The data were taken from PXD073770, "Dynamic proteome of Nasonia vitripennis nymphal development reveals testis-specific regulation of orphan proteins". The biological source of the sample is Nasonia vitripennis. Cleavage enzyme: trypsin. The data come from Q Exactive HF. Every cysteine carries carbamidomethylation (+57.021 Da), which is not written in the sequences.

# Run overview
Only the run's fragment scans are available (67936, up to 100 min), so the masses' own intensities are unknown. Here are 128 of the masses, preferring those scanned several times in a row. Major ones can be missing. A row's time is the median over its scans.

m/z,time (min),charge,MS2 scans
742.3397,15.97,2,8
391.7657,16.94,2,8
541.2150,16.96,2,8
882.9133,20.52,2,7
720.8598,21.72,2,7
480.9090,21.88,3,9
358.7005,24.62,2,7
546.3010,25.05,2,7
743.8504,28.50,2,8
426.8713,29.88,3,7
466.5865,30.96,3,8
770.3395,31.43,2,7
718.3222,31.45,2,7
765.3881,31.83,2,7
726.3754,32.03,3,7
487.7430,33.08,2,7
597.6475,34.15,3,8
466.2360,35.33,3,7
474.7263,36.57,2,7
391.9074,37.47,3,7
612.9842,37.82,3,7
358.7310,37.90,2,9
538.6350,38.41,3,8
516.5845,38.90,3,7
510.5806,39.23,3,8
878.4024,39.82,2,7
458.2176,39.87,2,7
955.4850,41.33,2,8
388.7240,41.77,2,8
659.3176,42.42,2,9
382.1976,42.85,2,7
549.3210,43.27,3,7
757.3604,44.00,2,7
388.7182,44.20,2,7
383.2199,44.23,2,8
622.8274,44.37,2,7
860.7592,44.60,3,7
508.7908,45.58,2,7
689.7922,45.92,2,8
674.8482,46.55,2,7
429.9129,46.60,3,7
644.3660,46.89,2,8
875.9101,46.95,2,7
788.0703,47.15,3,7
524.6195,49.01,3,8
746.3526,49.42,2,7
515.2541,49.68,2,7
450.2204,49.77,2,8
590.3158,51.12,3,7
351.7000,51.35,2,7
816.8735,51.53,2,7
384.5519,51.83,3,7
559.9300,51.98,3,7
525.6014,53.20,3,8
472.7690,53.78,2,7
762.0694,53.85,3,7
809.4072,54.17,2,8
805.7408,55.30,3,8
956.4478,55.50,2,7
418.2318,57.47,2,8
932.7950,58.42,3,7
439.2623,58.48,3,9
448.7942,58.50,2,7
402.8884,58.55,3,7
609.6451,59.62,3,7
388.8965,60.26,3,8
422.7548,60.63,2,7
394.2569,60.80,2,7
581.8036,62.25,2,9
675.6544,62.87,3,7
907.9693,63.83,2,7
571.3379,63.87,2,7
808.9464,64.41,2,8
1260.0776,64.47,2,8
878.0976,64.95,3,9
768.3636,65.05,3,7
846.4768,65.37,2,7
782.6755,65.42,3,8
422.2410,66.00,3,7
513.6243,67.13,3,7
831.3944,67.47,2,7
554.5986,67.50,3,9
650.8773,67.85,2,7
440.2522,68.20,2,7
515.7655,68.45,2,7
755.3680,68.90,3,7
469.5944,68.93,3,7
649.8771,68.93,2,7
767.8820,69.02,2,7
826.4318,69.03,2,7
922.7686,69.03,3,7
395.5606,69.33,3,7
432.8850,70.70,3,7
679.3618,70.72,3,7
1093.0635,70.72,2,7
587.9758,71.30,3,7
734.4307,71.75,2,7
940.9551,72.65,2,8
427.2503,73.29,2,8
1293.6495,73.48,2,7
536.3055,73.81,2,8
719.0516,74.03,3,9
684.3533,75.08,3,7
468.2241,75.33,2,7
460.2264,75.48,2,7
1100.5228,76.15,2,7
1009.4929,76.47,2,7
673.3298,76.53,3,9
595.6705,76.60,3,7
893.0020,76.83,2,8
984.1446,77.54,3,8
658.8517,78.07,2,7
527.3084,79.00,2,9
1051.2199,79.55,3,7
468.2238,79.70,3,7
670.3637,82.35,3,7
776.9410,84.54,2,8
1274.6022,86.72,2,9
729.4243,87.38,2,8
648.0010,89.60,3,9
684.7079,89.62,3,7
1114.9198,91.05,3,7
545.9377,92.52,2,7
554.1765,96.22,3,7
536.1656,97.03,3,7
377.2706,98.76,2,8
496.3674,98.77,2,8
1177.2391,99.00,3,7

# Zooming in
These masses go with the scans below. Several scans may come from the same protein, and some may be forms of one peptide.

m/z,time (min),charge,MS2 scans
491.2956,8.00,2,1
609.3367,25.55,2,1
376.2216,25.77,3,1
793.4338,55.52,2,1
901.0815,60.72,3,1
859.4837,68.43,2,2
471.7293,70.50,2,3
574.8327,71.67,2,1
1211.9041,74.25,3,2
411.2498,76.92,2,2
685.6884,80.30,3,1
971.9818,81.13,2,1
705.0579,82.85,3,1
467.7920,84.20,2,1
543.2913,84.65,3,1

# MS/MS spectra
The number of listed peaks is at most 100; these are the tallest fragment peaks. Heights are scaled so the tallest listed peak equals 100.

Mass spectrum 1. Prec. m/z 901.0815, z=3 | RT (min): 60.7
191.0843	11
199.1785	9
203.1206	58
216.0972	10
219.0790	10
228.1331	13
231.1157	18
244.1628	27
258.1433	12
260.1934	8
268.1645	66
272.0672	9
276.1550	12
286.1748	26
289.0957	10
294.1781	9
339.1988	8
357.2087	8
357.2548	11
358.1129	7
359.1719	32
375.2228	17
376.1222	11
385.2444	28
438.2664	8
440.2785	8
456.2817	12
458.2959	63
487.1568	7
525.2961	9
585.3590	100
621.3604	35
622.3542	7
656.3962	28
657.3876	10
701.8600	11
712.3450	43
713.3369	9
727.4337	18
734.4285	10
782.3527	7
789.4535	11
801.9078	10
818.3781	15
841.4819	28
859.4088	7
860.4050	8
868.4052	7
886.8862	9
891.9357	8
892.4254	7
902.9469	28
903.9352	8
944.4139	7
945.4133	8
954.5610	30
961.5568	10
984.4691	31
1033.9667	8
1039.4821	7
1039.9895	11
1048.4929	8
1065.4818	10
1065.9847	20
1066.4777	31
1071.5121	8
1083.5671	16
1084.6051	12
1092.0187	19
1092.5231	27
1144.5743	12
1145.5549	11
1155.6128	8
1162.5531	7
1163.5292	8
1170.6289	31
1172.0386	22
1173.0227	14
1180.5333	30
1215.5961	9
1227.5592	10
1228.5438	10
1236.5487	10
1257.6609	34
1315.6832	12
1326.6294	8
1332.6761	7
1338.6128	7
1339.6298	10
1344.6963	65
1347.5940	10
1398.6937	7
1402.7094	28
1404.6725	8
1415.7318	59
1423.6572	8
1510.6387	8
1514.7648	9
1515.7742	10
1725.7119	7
Possible sequences:
#1 MVQCSQYSDSISCGHNIIYPTLK	99%
Annotated peaks:
  458.30 y4
  203.12 a2
  621.36 y5
  359.17 b3
  984.47 y17²⁺
  902.95 y16²⁺
  1402.71 y12
  1092.52 y19²⁺ M+1
  1172.04 y20²⁺
  1092.02 y19²⁺
  231.12 b2
  1315.68 y11
  1039.99 y18-NH3²⁺
  701.86 y12²⁺
  1515.77 y13
  1227.56 y21-NH3²⁺
  734.43 y6
  801.91 y14²⁺
  961.56 y8
  260.19 y2
  1048.49 y18²⁺
  1163.53 y20-NH3²⁺
  440.28 y4-H2O
  1039.48 y18-H2O²⁺

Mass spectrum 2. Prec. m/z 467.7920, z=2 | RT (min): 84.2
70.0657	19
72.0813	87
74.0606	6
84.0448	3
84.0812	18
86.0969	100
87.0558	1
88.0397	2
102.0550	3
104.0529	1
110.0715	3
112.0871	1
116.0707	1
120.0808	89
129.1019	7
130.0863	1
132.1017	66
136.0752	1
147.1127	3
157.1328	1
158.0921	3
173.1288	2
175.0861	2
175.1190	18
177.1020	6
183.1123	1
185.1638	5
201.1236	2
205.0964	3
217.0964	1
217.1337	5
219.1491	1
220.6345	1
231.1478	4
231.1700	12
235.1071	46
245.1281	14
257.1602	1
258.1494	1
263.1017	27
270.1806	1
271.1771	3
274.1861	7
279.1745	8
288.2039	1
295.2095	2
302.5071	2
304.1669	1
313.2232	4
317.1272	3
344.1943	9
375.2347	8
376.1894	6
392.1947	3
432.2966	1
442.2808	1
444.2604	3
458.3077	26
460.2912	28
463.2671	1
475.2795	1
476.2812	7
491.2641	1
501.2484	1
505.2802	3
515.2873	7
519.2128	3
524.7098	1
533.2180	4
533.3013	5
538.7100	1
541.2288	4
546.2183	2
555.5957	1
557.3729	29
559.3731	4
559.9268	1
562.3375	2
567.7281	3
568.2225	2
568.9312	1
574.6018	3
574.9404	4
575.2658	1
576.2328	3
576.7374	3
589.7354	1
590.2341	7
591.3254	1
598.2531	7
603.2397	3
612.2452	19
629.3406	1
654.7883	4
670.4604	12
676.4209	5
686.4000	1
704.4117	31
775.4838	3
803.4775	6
Possible sequences:
#1 KAIFPFVL	99%
Annotated peaks:
  86.10 immonium L/I
  120.08 immonium F
  72.08 immonium V
  132.10 y1
  704.41 b6
  460.29 b4
  70.07 immonium P
  84.08 immonium K-NH3
  245.13 int(FP)
  231.17 y2
  344.19 b6-NH3²⁺
  279.17 b5²⁺
  803.48 b7
  676.42 a6
  217.13 int(FP-CO)
  313.22 b3
  392.19 int(FPF)
  775.48 a7
  505.28 int(IFPF)
  295.21 b3-H2O
  491.26 int(FPFV)
  442.28 b4-H2O
  432.30 a4
  686.40 b6-H2O
  183.11 b2-NH3

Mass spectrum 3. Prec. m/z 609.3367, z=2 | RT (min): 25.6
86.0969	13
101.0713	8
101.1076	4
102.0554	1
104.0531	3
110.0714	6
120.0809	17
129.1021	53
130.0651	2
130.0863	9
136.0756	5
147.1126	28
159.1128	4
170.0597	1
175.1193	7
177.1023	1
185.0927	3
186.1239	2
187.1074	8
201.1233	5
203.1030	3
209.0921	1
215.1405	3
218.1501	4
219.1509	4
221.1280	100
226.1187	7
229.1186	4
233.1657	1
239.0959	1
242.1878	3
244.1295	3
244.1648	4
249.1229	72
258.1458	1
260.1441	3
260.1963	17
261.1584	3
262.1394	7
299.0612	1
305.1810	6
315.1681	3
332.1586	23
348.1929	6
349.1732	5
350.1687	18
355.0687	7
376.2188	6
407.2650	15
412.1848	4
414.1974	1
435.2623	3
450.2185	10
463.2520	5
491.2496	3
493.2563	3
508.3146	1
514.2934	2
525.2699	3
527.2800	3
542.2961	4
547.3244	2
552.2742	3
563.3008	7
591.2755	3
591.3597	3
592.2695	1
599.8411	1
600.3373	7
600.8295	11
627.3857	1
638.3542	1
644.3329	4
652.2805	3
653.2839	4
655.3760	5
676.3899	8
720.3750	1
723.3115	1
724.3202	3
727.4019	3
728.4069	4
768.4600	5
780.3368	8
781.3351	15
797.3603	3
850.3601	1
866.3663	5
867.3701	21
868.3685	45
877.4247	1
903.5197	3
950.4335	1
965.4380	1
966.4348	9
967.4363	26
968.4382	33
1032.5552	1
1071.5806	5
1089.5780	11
Possible sequences:
#1 KGENIIITSDK	90%
Annotated peaks:
  129.10 y1-H2O
  147.11 y1
  86.10 immonium L/I
  600.83 precursor-NH3²⁺
  1089.58 y10
  450.22 y4
  130.09 y1-NH3
  676.39 y6
  563.30 y5
  262.14 y2
  600.34 precursor-H2O²⁺
  376.22 b7-NH3²⁺
  655.38 b6
  768.46 b7
  349.17 y3
  1071.58 b10
  412.18 b4-NH3
  101.11 a1
  542.30 b5
  903.52 y8
  435.26 b8²⁺
  525.27 b5-NH3
  244.13 y2-H2O
  315.17 b3
  527.28 b10-H2O²⁺
  186.12 b2
  1032.56 y9
  102.06 immonium E
  638.35 b6-NH3
  414.20 int(GENI)
  627.39 a6

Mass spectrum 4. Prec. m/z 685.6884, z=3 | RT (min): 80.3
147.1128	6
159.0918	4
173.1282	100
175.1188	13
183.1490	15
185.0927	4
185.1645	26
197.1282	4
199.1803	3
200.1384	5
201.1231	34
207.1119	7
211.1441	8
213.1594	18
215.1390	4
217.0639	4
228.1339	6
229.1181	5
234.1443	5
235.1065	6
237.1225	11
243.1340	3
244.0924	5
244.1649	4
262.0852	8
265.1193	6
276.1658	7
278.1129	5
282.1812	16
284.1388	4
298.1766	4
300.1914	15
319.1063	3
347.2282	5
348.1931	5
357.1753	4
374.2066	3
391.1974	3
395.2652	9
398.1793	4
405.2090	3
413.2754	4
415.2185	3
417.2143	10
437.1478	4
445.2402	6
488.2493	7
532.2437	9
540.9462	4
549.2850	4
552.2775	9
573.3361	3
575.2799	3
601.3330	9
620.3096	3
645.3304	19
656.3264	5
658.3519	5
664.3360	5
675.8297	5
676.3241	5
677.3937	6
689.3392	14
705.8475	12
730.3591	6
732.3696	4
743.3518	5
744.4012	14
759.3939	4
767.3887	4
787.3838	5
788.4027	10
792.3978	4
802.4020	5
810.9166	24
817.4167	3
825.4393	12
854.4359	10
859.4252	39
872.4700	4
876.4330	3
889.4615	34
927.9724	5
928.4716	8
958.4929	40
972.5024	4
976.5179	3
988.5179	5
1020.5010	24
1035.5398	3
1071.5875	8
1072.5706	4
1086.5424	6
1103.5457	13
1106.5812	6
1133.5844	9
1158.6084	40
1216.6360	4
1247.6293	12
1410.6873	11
Possible sequences:
#1 SIFSPIYNIMPDKSDLSK	99%
Annotated peaks:
  173.13 a2
  201.12 b2
  889.46 y8
  1020.50 y9
  810.92 y14²⁺
  1247.63 y11
  705.85 y12²⁺
  1410.69 y12
  788.40 b14-H2O²⁺
  854.44 y15²⁺
  417.21 b4-H2O
  1133.58 y10
  601.33 int(PIYNI)
  928.47 y16²⁺ M+1
  488.25 int(PIYN)
  147.11 y1
  445.24 y8²⁺
  348.19 b3
  347.23 y3
  927.97 y16²⁺
  802.40 y14-NH3²⁺
  234.14 y2
  656.33 int(PDKSDL)
  732.37 int(PIYNIM)
  298.18 int(SPI)
  792.40 y7
  549.29 y5
  374.21 int(PIY)
  391.20 int(IYN)
  1035.54 b9
Probably co-isolated: LVSIVDVIDQNR [z=2] - y1 175.12, b2 213.16, b3 300.19, b4 413.28, y4 532.24, y5 645.33, y6 744.40, y7 859.43, y8 958.49, y10 1158.61

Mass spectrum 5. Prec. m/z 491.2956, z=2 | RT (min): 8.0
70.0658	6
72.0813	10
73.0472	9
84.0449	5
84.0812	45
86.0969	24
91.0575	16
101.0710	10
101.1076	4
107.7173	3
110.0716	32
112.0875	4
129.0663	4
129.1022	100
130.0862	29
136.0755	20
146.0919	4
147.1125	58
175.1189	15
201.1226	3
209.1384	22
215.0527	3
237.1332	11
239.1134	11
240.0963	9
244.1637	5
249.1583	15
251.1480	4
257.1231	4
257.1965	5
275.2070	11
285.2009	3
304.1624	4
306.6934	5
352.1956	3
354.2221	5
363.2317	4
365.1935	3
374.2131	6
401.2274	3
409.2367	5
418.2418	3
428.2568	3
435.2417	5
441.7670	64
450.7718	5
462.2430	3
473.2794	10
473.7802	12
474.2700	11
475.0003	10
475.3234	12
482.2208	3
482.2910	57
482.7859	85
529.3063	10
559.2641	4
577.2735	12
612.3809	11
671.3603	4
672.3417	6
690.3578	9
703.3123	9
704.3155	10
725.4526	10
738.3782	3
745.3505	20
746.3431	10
Possible sequences:
#1 QQLHSLKK	98%
Annotated peaks:
  129.10 y1-H2O
  482.79 precursor-NH3²⁺
  147.11 y1
  482.29 precursor-H2O²⁺
  84.08 immonium K-NH3
  110.07 immonium H
  130.09 y1-NH3
  86.10 immonium L/I
  577.27 b5-NH3
  475.32 y4
  612.38 y5
  239.11 b2-H2O
  275.21 y2
  101.07 a1
  240.10 b2-NH3
  690.36 b6-NH3
  306.69 y5²⁺
  409.24 b7-H2O²⁺
  84.04 immonium Q-NH3
  257.20 y2-H2O
  257.12 b2
  363.23 y6²⁺
  101.11 immonium K
  251.15 int(LH)
  352.20 b3-H2O
  418.24 b7²⁺
  201.12 int(SL)

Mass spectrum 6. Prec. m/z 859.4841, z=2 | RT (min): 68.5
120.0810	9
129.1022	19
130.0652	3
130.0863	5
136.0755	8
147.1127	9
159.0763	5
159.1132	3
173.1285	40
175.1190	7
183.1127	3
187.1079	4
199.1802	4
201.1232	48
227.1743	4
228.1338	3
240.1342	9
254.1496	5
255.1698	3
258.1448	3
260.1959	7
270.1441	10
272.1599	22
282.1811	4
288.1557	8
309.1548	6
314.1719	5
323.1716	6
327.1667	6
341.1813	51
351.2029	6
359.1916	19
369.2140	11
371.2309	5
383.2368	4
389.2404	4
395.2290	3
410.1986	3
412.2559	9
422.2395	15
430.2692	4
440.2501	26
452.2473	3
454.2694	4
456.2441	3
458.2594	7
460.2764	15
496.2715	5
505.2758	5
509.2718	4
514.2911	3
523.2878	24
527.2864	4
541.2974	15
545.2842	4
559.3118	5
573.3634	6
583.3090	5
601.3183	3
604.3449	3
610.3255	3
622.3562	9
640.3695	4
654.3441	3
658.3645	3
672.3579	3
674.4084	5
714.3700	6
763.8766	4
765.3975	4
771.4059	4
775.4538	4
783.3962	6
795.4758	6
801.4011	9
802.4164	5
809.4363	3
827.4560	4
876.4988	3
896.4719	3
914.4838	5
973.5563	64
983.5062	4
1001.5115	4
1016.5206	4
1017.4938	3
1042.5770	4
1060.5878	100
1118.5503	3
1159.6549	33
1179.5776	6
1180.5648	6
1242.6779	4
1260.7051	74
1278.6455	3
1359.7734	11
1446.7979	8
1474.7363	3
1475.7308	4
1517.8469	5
Possible sequences:
#1 SIASVTVSPTTTIAEIK	99%
Annotated peaks:
  1060.59 y10
  1260.71 y12
  973.56 y9
  341.18 b4-H2O
  201.12 b2
  173.13 a2
  1159.65 y11
  440.25 b5-H2O
  272.16 b3
  359.19 b4
  129.10 y1-H2O
  460.28 y4
  541.30 b6-H2O
  1359.77 y13
  270.14 int(SVT-H2O)
  240.13 int(ASV-H2O)
  147.11 y1
  1446.80 y14
  288.16 int(SVT)
  458.26 b5
  260.20 y2
  573.36 y5
  559.31 b6
  159.08 int(AS)
  1517.85 y15
  314.17 int(IAE)
  371.23 y3-H2O
  130.09 y1-NH3
  674.41 y6
  254.15 b3-H2O
  640.37 b7-H2O
  430.27 a5
  775.45 y7
  187.11 int(SV)
  389.24 y3
  1042.58 y10-H2O
  1242.68 y12-H2O
  159.11 int(SV-CO)
  258.14 int(ASV)
  876.50 y8
  183.11 b2-H2O

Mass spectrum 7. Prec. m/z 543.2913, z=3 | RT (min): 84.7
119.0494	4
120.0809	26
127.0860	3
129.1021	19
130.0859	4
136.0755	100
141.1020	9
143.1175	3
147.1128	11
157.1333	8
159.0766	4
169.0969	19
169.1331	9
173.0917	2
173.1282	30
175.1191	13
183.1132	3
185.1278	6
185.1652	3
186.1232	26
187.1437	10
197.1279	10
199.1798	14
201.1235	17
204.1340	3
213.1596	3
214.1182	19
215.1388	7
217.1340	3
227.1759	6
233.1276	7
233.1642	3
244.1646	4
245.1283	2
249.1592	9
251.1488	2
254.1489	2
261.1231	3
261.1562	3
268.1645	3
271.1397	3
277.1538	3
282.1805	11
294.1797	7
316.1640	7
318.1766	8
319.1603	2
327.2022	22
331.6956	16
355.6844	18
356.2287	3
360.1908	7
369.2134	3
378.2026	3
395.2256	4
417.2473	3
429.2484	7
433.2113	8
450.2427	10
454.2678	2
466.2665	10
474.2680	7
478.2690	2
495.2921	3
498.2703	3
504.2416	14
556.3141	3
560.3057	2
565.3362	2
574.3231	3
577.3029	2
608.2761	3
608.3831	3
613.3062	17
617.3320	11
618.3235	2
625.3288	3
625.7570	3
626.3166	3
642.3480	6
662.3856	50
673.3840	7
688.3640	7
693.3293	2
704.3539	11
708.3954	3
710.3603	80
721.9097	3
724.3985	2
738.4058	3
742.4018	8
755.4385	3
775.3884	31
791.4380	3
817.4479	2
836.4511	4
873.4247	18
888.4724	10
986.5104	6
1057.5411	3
Possible sequences:
#1 NVIFPAIYPYFQR	99%
Annotated peaks:
  136.08 immonium Y
  710.36 y5
  120.08 immonium F
  186.12 a2
  327.20 b3
  169.10 int(PA)
  214.12 b2
  355.68 y5²⁺
  873.42 y6
  613.31 y4
  175.12 y1
  282.18 int(PAI)
  450.24 y3
  141.10 int(PA-CO)
  433.21 y3-NH3
  157.13 int(AI-CO)
  233.13 int(YP-CO)
  316.16 int(FPA)
  429.25 int(IFPA)
  474.27 b4
  986.51 y7
  185.13 int(AI)
  755.44 b7
  261.12 int(YP)
  213.16 int(VI)
  185.17 int(VI-CO)
  1057.54 y8
  625.33 b6-NH3
  738.41 b7-NH3
  217.13 int(FP-CO)
  245.13 int(FP)
  693.33 y5-NH3
Probably co-isolated: LYTLVTYIPVATFK [z=3] - y1 147.11, b2 277.15, y2 294.18, b3 378.20, y3 395.23, y4 466.27, y5 565.34, y6 662.39

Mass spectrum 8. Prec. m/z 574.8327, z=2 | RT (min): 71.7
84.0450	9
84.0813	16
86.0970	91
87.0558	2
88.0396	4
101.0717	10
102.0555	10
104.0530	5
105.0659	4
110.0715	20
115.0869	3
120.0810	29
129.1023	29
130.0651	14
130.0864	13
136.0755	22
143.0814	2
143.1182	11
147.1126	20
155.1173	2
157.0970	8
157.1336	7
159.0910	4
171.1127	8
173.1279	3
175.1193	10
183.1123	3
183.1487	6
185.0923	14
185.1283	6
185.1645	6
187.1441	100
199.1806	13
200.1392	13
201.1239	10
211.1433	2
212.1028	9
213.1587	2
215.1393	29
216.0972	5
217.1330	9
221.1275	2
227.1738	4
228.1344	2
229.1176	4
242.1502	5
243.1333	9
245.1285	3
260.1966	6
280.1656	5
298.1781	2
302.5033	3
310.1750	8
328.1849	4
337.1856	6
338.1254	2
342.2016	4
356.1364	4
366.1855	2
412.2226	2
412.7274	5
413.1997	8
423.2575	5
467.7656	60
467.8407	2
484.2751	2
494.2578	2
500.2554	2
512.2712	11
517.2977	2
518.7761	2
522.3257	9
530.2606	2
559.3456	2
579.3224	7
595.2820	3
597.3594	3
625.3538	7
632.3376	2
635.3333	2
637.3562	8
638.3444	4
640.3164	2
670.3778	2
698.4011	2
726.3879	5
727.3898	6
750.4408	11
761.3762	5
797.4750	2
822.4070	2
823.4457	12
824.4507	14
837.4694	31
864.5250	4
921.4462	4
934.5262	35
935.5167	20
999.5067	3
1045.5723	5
Possible sequences:
#1 TLPSIDVLYK	99%
Annotated peaks:
  187.14 a2
  86.10 immonium L/I
  467.77 y8²⁺
  934.53 y8
  837.47 y7
  215.14 b2
  129.10 y1-H2O
  136.08 immonium Y
  147.11 y1
  84.08 immonium K-NH3
  185.09 int(PS)
  130.09 y1-NH3
  512.27 int(PSIDV)
  750.44 y6
  201.12 int(SI)
  522.33 y4
  413.20 int(PSID)
  637.36 y5
  157.10 int(PS-CO)
  310.18 y2
  625.35 int(PSIDVL)
  185.16 int(VL-CO)
  183.15 int(LP-CO)
  423.26 y3
  280.17 int(LPS-H2O)
  88.04 immonium D
  229.12 int(ID)
  328.18 int(IDV)
  183.11 int(SI-H2O)
  173.13 int(SI-CO)
  213.16 int(VL)
  211.14 int(LP)
  298.18 int(LPS)
Probably co-isolated: LEVVKEVVPFYIQR [z=3] - y1 175.12, b2 243.13, b3 342.20, y4 579.32, y5 726.39, b7 797.48, y6 823.45

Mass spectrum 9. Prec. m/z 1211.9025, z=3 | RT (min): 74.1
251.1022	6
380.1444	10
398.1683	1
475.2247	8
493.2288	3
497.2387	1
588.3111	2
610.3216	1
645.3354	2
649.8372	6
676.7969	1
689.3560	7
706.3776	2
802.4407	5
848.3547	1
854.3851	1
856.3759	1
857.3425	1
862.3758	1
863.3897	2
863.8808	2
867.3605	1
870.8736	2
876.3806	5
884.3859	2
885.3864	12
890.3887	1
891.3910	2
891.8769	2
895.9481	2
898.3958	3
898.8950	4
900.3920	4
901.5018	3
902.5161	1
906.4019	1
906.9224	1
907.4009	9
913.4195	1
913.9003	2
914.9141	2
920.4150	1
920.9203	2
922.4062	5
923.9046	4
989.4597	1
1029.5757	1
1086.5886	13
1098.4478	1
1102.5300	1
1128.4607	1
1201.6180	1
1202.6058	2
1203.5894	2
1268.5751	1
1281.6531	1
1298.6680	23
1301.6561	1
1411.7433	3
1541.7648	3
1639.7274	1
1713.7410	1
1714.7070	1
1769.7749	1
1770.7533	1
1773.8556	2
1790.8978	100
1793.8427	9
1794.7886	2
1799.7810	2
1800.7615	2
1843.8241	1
Possible sequences: unidentified

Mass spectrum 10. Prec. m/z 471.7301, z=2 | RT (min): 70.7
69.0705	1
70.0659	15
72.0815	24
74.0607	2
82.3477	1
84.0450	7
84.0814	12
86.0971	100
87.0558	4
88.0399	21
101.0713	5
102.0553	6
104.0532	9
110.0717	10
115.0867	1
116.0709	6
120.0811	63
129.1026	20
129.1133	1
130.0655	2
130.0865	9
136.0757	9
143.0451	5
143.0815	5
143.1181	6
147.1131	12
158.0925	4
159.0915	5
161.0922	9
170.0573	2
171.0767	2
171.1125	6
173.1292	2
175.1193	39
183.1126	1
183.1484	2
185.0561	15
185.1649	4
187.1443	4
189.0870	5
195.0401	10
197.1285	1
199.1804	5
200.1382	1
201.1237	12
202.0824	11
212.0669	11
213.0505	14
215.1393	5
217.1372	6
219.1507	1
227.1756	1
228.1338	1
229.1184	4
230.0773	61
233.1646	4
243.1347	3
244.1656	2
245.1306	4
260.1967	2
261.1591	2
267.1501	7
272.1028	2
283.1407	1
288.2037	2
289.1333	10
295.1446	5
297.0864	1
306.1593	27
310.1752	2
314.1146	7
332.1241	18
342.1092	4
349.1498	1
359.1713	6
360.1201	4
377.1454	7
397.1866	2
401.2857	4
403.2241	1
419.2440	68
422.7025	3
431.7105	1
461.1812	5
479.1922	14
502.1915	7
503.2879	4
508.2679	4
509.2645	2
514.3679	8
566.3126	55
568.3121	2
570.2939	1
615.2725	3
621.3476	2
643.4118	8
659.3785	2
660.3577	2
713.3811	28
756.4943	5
Possible sequences:
#1 DNFFIMR	99%
Annotated peaks:
  86.10 immonium L/I
  419.24 y3
  120.08 immonium F
  230.08 b2
  566.31 y4
  175.12 y1
  713.38 y5
  306.16 y2
  88.04 a1
  213.05 b2-NH3
  202.08 a2
  212.07 b2-H2O
  289.13 y2-NH3
  104.05 immonium M
  267.15 int(FF-CO)
  377.15 b3
  217.14 int(IM-CO)
  295.14 int(FF)
  360.12 b3-NH3
  87.06 immonium N
  233.16 int(FI-CO)
  245.13 int(IM)
  158.09 y1-NH3
  261.16 int(FI)
  129.11 immonium R
  349.15 a3

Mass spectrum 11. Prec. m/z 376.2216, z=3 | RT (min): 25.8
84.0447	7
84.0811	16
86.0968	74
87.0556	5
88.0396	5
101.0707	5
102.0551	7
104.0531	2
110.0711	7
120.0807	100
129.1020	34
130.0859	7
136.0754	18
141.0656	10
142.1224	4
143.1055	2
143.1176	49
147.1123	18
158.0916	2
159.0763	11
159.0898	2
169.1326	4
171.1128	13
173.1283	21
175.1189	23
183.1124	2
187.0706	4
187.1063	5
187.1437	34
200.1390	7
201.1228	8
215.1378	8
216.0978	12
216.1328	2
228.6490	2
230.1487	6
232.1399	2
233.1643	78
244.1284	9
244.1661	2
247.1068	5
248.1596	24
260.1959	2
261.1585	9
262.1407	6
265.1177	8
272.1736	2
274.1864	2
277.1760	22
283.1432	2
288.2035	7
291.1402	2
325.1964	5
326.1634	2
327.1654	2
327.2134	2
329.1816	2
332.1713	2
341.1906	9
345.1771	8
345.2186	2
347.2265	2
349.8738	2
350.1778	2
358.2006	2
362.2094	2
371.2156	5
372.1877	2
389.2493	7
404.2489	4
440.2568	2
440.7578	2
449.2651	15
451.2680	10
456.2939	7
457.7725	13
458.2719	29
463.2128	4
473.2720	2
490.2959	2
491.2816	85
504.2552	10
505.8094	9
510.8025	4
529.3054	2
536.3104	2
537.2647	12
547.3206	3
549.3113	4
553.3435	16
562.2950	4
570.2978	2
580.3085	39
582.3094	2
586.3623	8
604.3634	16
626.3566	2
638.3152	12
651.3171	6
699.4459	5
Possible sequences:
#1 N[Deamidated]LRPPGTTIR picked at isotope +1	50%
#2 NLRPPGTTIR picked at isotope +2	40%
A deamidated peptide is hard to tell from a heavier isotope of the unmodified one.
Annotated peaks (first sequence):
  86.10 immonium L/I
  175.12 y1
  449.27 y8²⁺
  505.81 y9²⁺
  201.12 a2
  389.25 y3
  288.20 y2
  371.22 y7²⁺
  88.04 a1
  562.30 b5-NH3
  547.32 y5
  529.31 y5-H2O
  473.27 y4-NH3
  440.76 y8-NH3²⁺
  626.36 y6-H2O
  440.26 y8-H2O²⁺
  490.30 y4
  362.21 y7-H2O²⁺
  158.09 y1-NH3

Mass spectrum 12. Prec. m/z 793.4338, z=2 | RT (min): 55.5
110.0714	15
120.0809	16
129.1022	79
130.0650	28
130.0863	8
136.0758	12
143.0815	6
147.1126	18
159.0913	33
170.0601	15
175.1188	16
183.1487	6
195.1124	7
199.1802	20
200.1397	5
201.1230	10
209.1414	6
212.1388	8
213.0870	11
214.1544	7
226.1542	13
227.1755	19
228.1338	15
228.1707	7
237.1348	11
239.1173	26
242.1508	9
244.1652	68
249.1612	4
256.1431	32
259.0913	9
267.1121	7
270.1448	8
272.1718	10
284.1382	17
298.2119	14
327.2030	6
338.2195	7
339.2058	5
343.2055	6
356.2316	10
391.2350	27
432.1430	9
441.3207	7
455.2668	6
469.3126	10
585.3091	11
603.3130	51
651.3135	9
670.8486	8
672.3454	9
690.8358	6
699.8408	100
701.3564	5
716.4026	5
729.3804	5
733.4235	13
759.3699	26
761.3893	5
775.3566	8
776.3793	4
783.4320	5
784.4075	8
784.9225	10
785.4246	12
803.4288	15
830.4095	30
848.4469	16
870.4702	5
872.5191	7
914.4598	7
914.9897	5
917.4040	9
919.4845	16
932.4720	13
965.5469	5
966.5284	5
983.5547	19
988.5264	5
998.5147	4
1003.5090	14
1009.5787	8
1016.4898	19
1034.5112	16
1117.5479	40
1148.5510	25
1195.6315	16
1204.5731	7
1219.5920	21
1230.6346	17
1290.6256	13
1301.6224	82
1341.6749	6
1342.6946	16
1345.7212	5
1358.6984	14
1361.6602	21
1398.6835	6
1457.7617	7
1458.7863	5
Possible sequences:
#1 KVQINAESLPDFPK	99%
Annotated peaks:
  129.10 y1-H2O
  244.17 y2
  603.31 y5
  1117.55 y10
  391.24 y3
  983.55 b9
  147.11 y1
  1230.63 y11
  1342.69 b12
  120.08 immonium F
  1195.63 b11
  803.43 y7
  1003.51 y9
  1358.70 y12
  932.47 y8
  226.15 y2-H2O
  785.42 y7-H2O
  784.92 precursor-NH3²⁺
  469.31 b4
  356.23 b3
  670.85 y12-H2O²⁺
  130.09 y1-NH3
  228.17 b2
  441.32 a4
  338.22 b3-H2O
  1457.76 y13
  914.46 y8-H2O
  1341.67 y12-NH3
  729.38 y13²⁺
  870.47 b8
  965.55 b9-H2O
  716.40 y6
  339.21 b3-NH3
  783.43 b7
  966.53 b9-NH3
Probably co-isolated: WPPSTWASSGGAQPR [z=2] - y1 175.12, y2 272.17, b2 284.14, y6 585.31, y7 672.35, y8 759.37, y9 830.41, y10 1016.49, y12 1204.57, y13 1301.62, y14 1398.68

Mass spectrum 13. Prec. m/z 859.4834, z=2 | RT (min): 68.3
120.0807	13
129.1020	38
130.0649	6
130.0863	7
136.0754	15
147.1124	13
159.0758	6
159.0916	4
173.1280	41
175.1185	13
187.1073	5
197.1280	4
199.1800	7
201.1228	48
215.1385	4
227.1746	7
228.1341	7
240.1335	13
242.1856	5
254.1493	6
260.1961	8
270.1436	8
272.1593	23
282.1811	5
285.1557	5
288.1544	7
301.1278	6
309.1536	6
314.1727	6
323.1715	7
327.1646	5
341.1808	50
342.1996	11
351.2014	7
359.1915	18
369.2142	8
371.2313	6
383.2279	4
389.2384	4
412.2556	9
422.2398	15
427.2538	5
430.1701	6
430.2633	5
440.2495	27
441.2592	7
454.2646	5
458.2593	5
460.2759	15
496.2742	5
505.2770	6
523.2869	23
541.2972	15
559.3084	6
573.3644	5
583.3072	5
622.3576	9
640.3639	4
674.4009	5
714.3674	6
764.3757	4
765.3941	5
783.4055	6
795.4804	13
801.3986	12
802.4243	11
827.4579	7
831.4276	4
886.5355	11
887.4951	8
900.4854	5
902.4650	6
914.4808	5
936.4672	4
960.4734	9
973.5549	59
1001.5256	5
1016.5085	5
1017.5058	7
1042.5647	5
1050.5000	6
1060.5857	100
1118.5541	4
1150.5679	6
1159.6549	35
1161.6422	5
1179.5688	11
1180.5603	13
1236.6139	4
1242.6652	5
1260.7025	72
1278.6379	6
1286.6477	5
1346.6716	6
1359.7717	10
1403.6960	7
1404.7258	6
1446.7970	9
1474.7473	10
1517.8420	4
The same precursor as scan 6 and at about the same time. Shared peaks include scan 6's y6, y9, y10, y11, y12, y13, y14 and y15.
Possible sequences:
#1 SIASVTVSPTTTIAEIK	99%
Annotated peaks:
  1060.59 y10
  1260.70 y12
  973.55 y9
  341.18 b4-H2O
  201.12 b2
  173.13 a2
  129.10 y1-H2O
  1159.65 y11
  440.25 b5-H2O
  272.16 b3
  359.19 b4
  541.30 b6-H2O
  460.28 y4
  147.11 y1
  1359.77 y13
  1446.80 y14
  270.14 int(SVT-H2O)
  260.20 y2
  288.15 int(SVT)
  130.09 y1-NH3
  559.31 b6
  159.08 int(AS)
  254.15 b3-H2O
  314.17 int(IAE)
  371.23 y3-H2O
  573.36 y5
  242.19 y2-H2O
  187.11 int(SV)
  430.26 a5
  674.40 y6
  458.26 b5
  427.25 int(IAEI)
  640.36 b7-H2O
  389.24 y3
  1517.84 y15
  197.13 int(TI-H2O)
  215.14 int(TI)

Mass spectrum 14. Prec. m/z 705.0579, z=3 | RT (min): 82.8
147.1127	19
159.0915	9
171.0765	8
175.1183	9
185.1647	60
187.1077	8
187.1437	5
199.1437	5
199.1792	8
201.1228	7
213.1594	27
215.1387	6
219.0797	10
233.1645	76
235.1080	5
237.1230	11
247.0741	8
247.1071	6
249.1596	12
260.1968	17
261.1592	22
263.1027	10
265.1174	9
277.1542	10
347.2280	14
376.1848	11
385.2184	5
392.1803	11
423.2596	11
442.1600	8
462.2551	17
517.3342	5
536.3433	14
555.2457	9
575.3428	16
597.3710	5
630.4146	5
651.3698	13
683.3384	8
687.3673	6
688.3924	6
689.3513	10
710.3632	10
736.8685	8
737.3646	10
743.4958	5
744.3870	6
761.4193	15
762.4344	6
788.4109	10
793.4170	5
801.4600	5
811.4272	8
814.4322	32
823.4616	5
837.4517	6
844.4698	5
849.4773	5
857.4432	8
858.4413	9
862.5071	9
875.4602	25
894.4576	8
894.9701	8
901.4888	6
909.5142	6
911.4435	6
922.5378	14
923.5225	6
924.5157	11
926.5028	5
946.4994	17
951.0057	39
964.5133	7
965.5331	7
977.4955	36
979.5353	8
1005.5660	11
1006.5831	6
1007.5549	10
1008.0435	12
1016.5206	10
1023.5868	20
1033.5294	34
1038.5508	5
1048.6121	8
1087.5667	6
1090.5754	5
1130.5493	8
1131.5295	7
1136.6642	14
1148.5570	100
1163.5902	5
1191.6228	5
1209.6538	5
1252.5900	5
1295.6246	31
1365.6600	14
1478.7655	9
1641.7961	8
Possible sequences:
#1 VLIDRLPDTLYYDLYIK	99%
Annotated peaks:
  185.16 a2
  951.01 y15²⁺
  977.50 y7
  814.43 y6
  213.16 b2
  1023.59 b9
  147.11 y1
  260.20 y2
  1136.66 b10
  922.54 b8
  536.34 y4
  651.37 y5
  1005.57 b9-H2O
  423.26 y3
  392.18 int(YDL)
  1007.55 y16²⁺
  555.25 int(LYYD)
  894.46 y14²⁺
  442.16 int(YYD)
  1191.62 y9
  1090.58 y8
  597.37 b5
  385.22 int(IDR)

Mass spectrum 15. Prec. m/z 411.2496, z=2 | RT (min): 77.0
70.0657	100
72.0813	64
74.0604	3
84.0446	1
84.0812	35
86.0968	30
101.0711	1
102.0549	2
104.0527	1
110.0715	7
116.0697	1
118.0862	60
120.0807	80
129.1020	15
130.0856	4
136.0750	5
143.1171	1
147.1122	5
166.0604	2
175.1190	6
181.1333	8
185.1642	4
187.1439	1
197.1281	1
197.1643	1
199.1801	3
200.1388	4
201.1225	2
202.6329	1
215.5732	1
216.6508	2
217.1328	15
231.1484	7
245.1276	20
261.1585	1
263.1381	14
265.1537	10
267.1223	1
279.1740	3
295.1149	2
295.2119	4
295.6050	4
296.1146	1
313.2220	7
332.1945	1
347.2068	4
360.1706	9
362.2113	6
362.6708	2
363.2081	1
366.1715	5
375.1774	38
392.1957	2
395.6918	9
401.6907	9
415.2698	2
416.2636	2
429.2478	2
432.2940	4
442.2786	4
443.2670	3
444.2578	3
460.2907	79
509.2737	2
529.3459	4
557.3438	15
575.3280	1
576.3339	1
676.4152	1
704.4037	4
Against scan 2, this peptide measures about 113.08 Da lighter. Shared peaks include that scan's b3, b4, b5²⁺ and b6. Moved by the same mass: that scan's y2 to 118.09 (y1 here).
Possible sequences:
#1 KAIFPFV	90%
Annotated peaks:
  70.07 immonium P
  120.08 immonium F
  460.29 b4
  72.08 immonium V
  118.09 y1
  84.08 immonium K-NH3
  86.10 immonium L/I
  245.13 int(FP)
  557.34 b5
  217.13 int(FP-CO)
  265.15 y2
  313.22 b3
  529.35 a5
  442.28 b4-H2O
  432.29 a4
  295.21 b3-H2O
  200.14 b2
  704.40 b6
  443.27 b4-NH3
  279.17 b5²⁺
  392.20 int(FPF)
  429.25 int(AIFP)
  509.27 y4
  676.42 a6
  261.16 int(IF)
  332.19 int(AIF)

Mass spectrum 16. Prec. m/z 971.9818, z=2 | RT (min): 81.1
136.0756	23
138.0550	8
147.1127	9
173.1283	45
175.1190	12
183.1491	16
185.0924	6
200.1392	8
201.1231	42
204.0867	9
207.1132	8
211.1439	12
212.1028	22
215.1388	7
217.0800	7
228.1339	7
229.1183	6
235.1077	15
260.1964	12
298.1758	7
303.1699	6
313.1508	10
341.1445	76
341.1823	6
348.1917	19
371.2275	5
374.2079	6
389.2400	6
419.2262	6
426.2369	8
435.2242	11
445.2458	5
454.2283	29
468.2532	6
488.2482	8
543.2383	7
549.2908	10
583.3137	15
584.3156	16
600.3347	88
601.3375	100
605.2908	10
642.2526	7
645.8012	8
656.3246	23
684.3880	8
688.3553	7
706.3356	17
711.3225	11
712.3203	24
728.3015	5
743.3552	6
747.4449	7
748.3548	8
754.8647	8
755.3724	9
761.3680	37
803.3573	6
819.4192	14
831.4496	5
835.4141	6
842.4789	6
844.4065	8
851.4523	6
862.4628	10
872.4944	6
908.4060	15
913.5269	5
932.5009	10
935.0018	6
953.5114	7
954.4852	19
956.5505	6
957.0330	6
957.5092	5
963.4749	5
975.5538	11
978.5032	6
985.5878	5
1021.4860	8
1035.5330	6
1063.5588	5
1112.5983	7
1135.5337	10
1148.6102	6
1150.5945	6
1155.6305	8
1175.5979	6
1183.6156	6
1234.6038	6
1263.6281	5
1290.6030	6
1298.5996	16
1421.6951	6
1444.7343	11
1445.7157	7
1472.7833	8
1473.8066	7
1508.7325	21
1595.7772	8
Against scan 4, the neutral mass is about 112.09 Da lighter. Recurring here: scan 4's b2 and b3. Shifted by that mass, divided by the ion's charge: scan 4's y9 to 908.41 (y8 here), y10 to 1021.49 (y9 here), y11 to 1135.53 (y10 here), y12 to 1298.60 (y11 here), y14²⁺ to 754.86 (y13²⁺ here).
Possible sequences:
#1 SIFSPIYNIM[Oxidation]PDKSDLS	99%
Annotated peaks:
  601.34 int(PIYNI)
  173.13 a2
  201.12 b2
  761.37 y7
  136.08 immonium Y
  656.32 int(PDKSDL)
  1508.73 y13
  348.19 b3
  706.34 y12²⁺
  1298.60 y11
  908.41 y8
  435.22 b4
  1444.73 y13-CH4SO
  1135.53 y10
  549.29 y5
  755.37 y13²⁺ M+1
  844.41 y8-CH4SO
  754.86 y13²⁺
  1595.78 y14
  488.25 int(PIYN)
  1021.49 y9
  543.24 int(PDKSD)
  298.18 int(SPI)
  1234.60 y11-CH4SO
  743.36 y7-H2O
  341.18 int(PDK)
  374.21 int(PIY)
  963.47 precursor-NH3²⁺
  445.25 int(IFSP)

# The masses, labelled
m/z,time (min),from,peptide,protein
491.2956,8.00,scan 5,QQLHSLKK,very-long-chain enoyl-CoA reductase (A0A7M7HDY1)
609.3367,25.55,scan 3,KGENIIITSDK,Uncharacterized protein (A0A7M7Q3P4)
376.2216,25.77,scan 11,N[Deamidated]LRPPGTTIR picked at isotope +1 (uncertain),very-long-chain enoyl-CoA reductase (A0A7M7HDY1)
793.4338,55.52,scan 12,KVQINAESLPDFPK,Uncharacterized protein (A0A7M7Q3P4)
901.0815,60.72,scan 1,MVQCSQYSDSISCGHNIIYPTLK,Uncharacterized protein (A0A7M7Q3P4)
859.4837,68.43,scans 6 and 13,SIASVTVSPTTTIAEIK,very-long-chain enoyl-CoA reductase (A0A7M7HDY1)
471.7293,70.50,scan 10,DNFFIMR,Uncharacterized protein (A0A7M7Q3P4)
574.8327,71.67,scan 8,TLPSIDVLYK,Uncharacterized protein (A0A7M7Q3P4)
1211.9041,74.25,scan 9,unknown,-
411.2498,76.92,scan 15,KAIFPFV,very-long-chain enoyl-CoA reductase (A0A7M7HDY1)
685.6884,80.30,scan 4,SIFSPIYNIMPDKSDLSK,Uncharacterized protein (A0A7M7Q3P4)
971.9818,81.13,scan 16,SIFSPIYNIM[Oxidation]PDKSDLS,Uncharacterized protein (A0A7M7Q3P4)
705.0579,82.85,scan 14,VLIDRLPDTLYYDLYIK,Uncharacterized protein (A0A7M7Q3P4)
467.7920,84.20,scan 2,KAIFPFVL,very-long-chain enoyl-CoA reductase (A0A7M7HDY1)
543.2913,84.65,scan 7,NVIFPAIYPYFQR,Uncharacterized protein (A0A7M7Q3P4)

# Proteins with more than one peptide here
- Scans 1, 3, 4, 7, 8, 10, 12, 14 and 16: 9 peptides of Uncharacterized protein (A0A7M7Q3P4). These scans cover residues 929-935, 1043-1073, 1096-1106, 1126-1139, 1244-1253 and 1265-1304 of its 2013 residues.
- Scans 2, 5, 6, 11, 13 and 15: 5 peptides of very-long-chain enoyl-CoA reductase (107980451, A0A7M7HDY1). These scans cover residues 13-37, 209-218 and 293-300 of its 300 residues.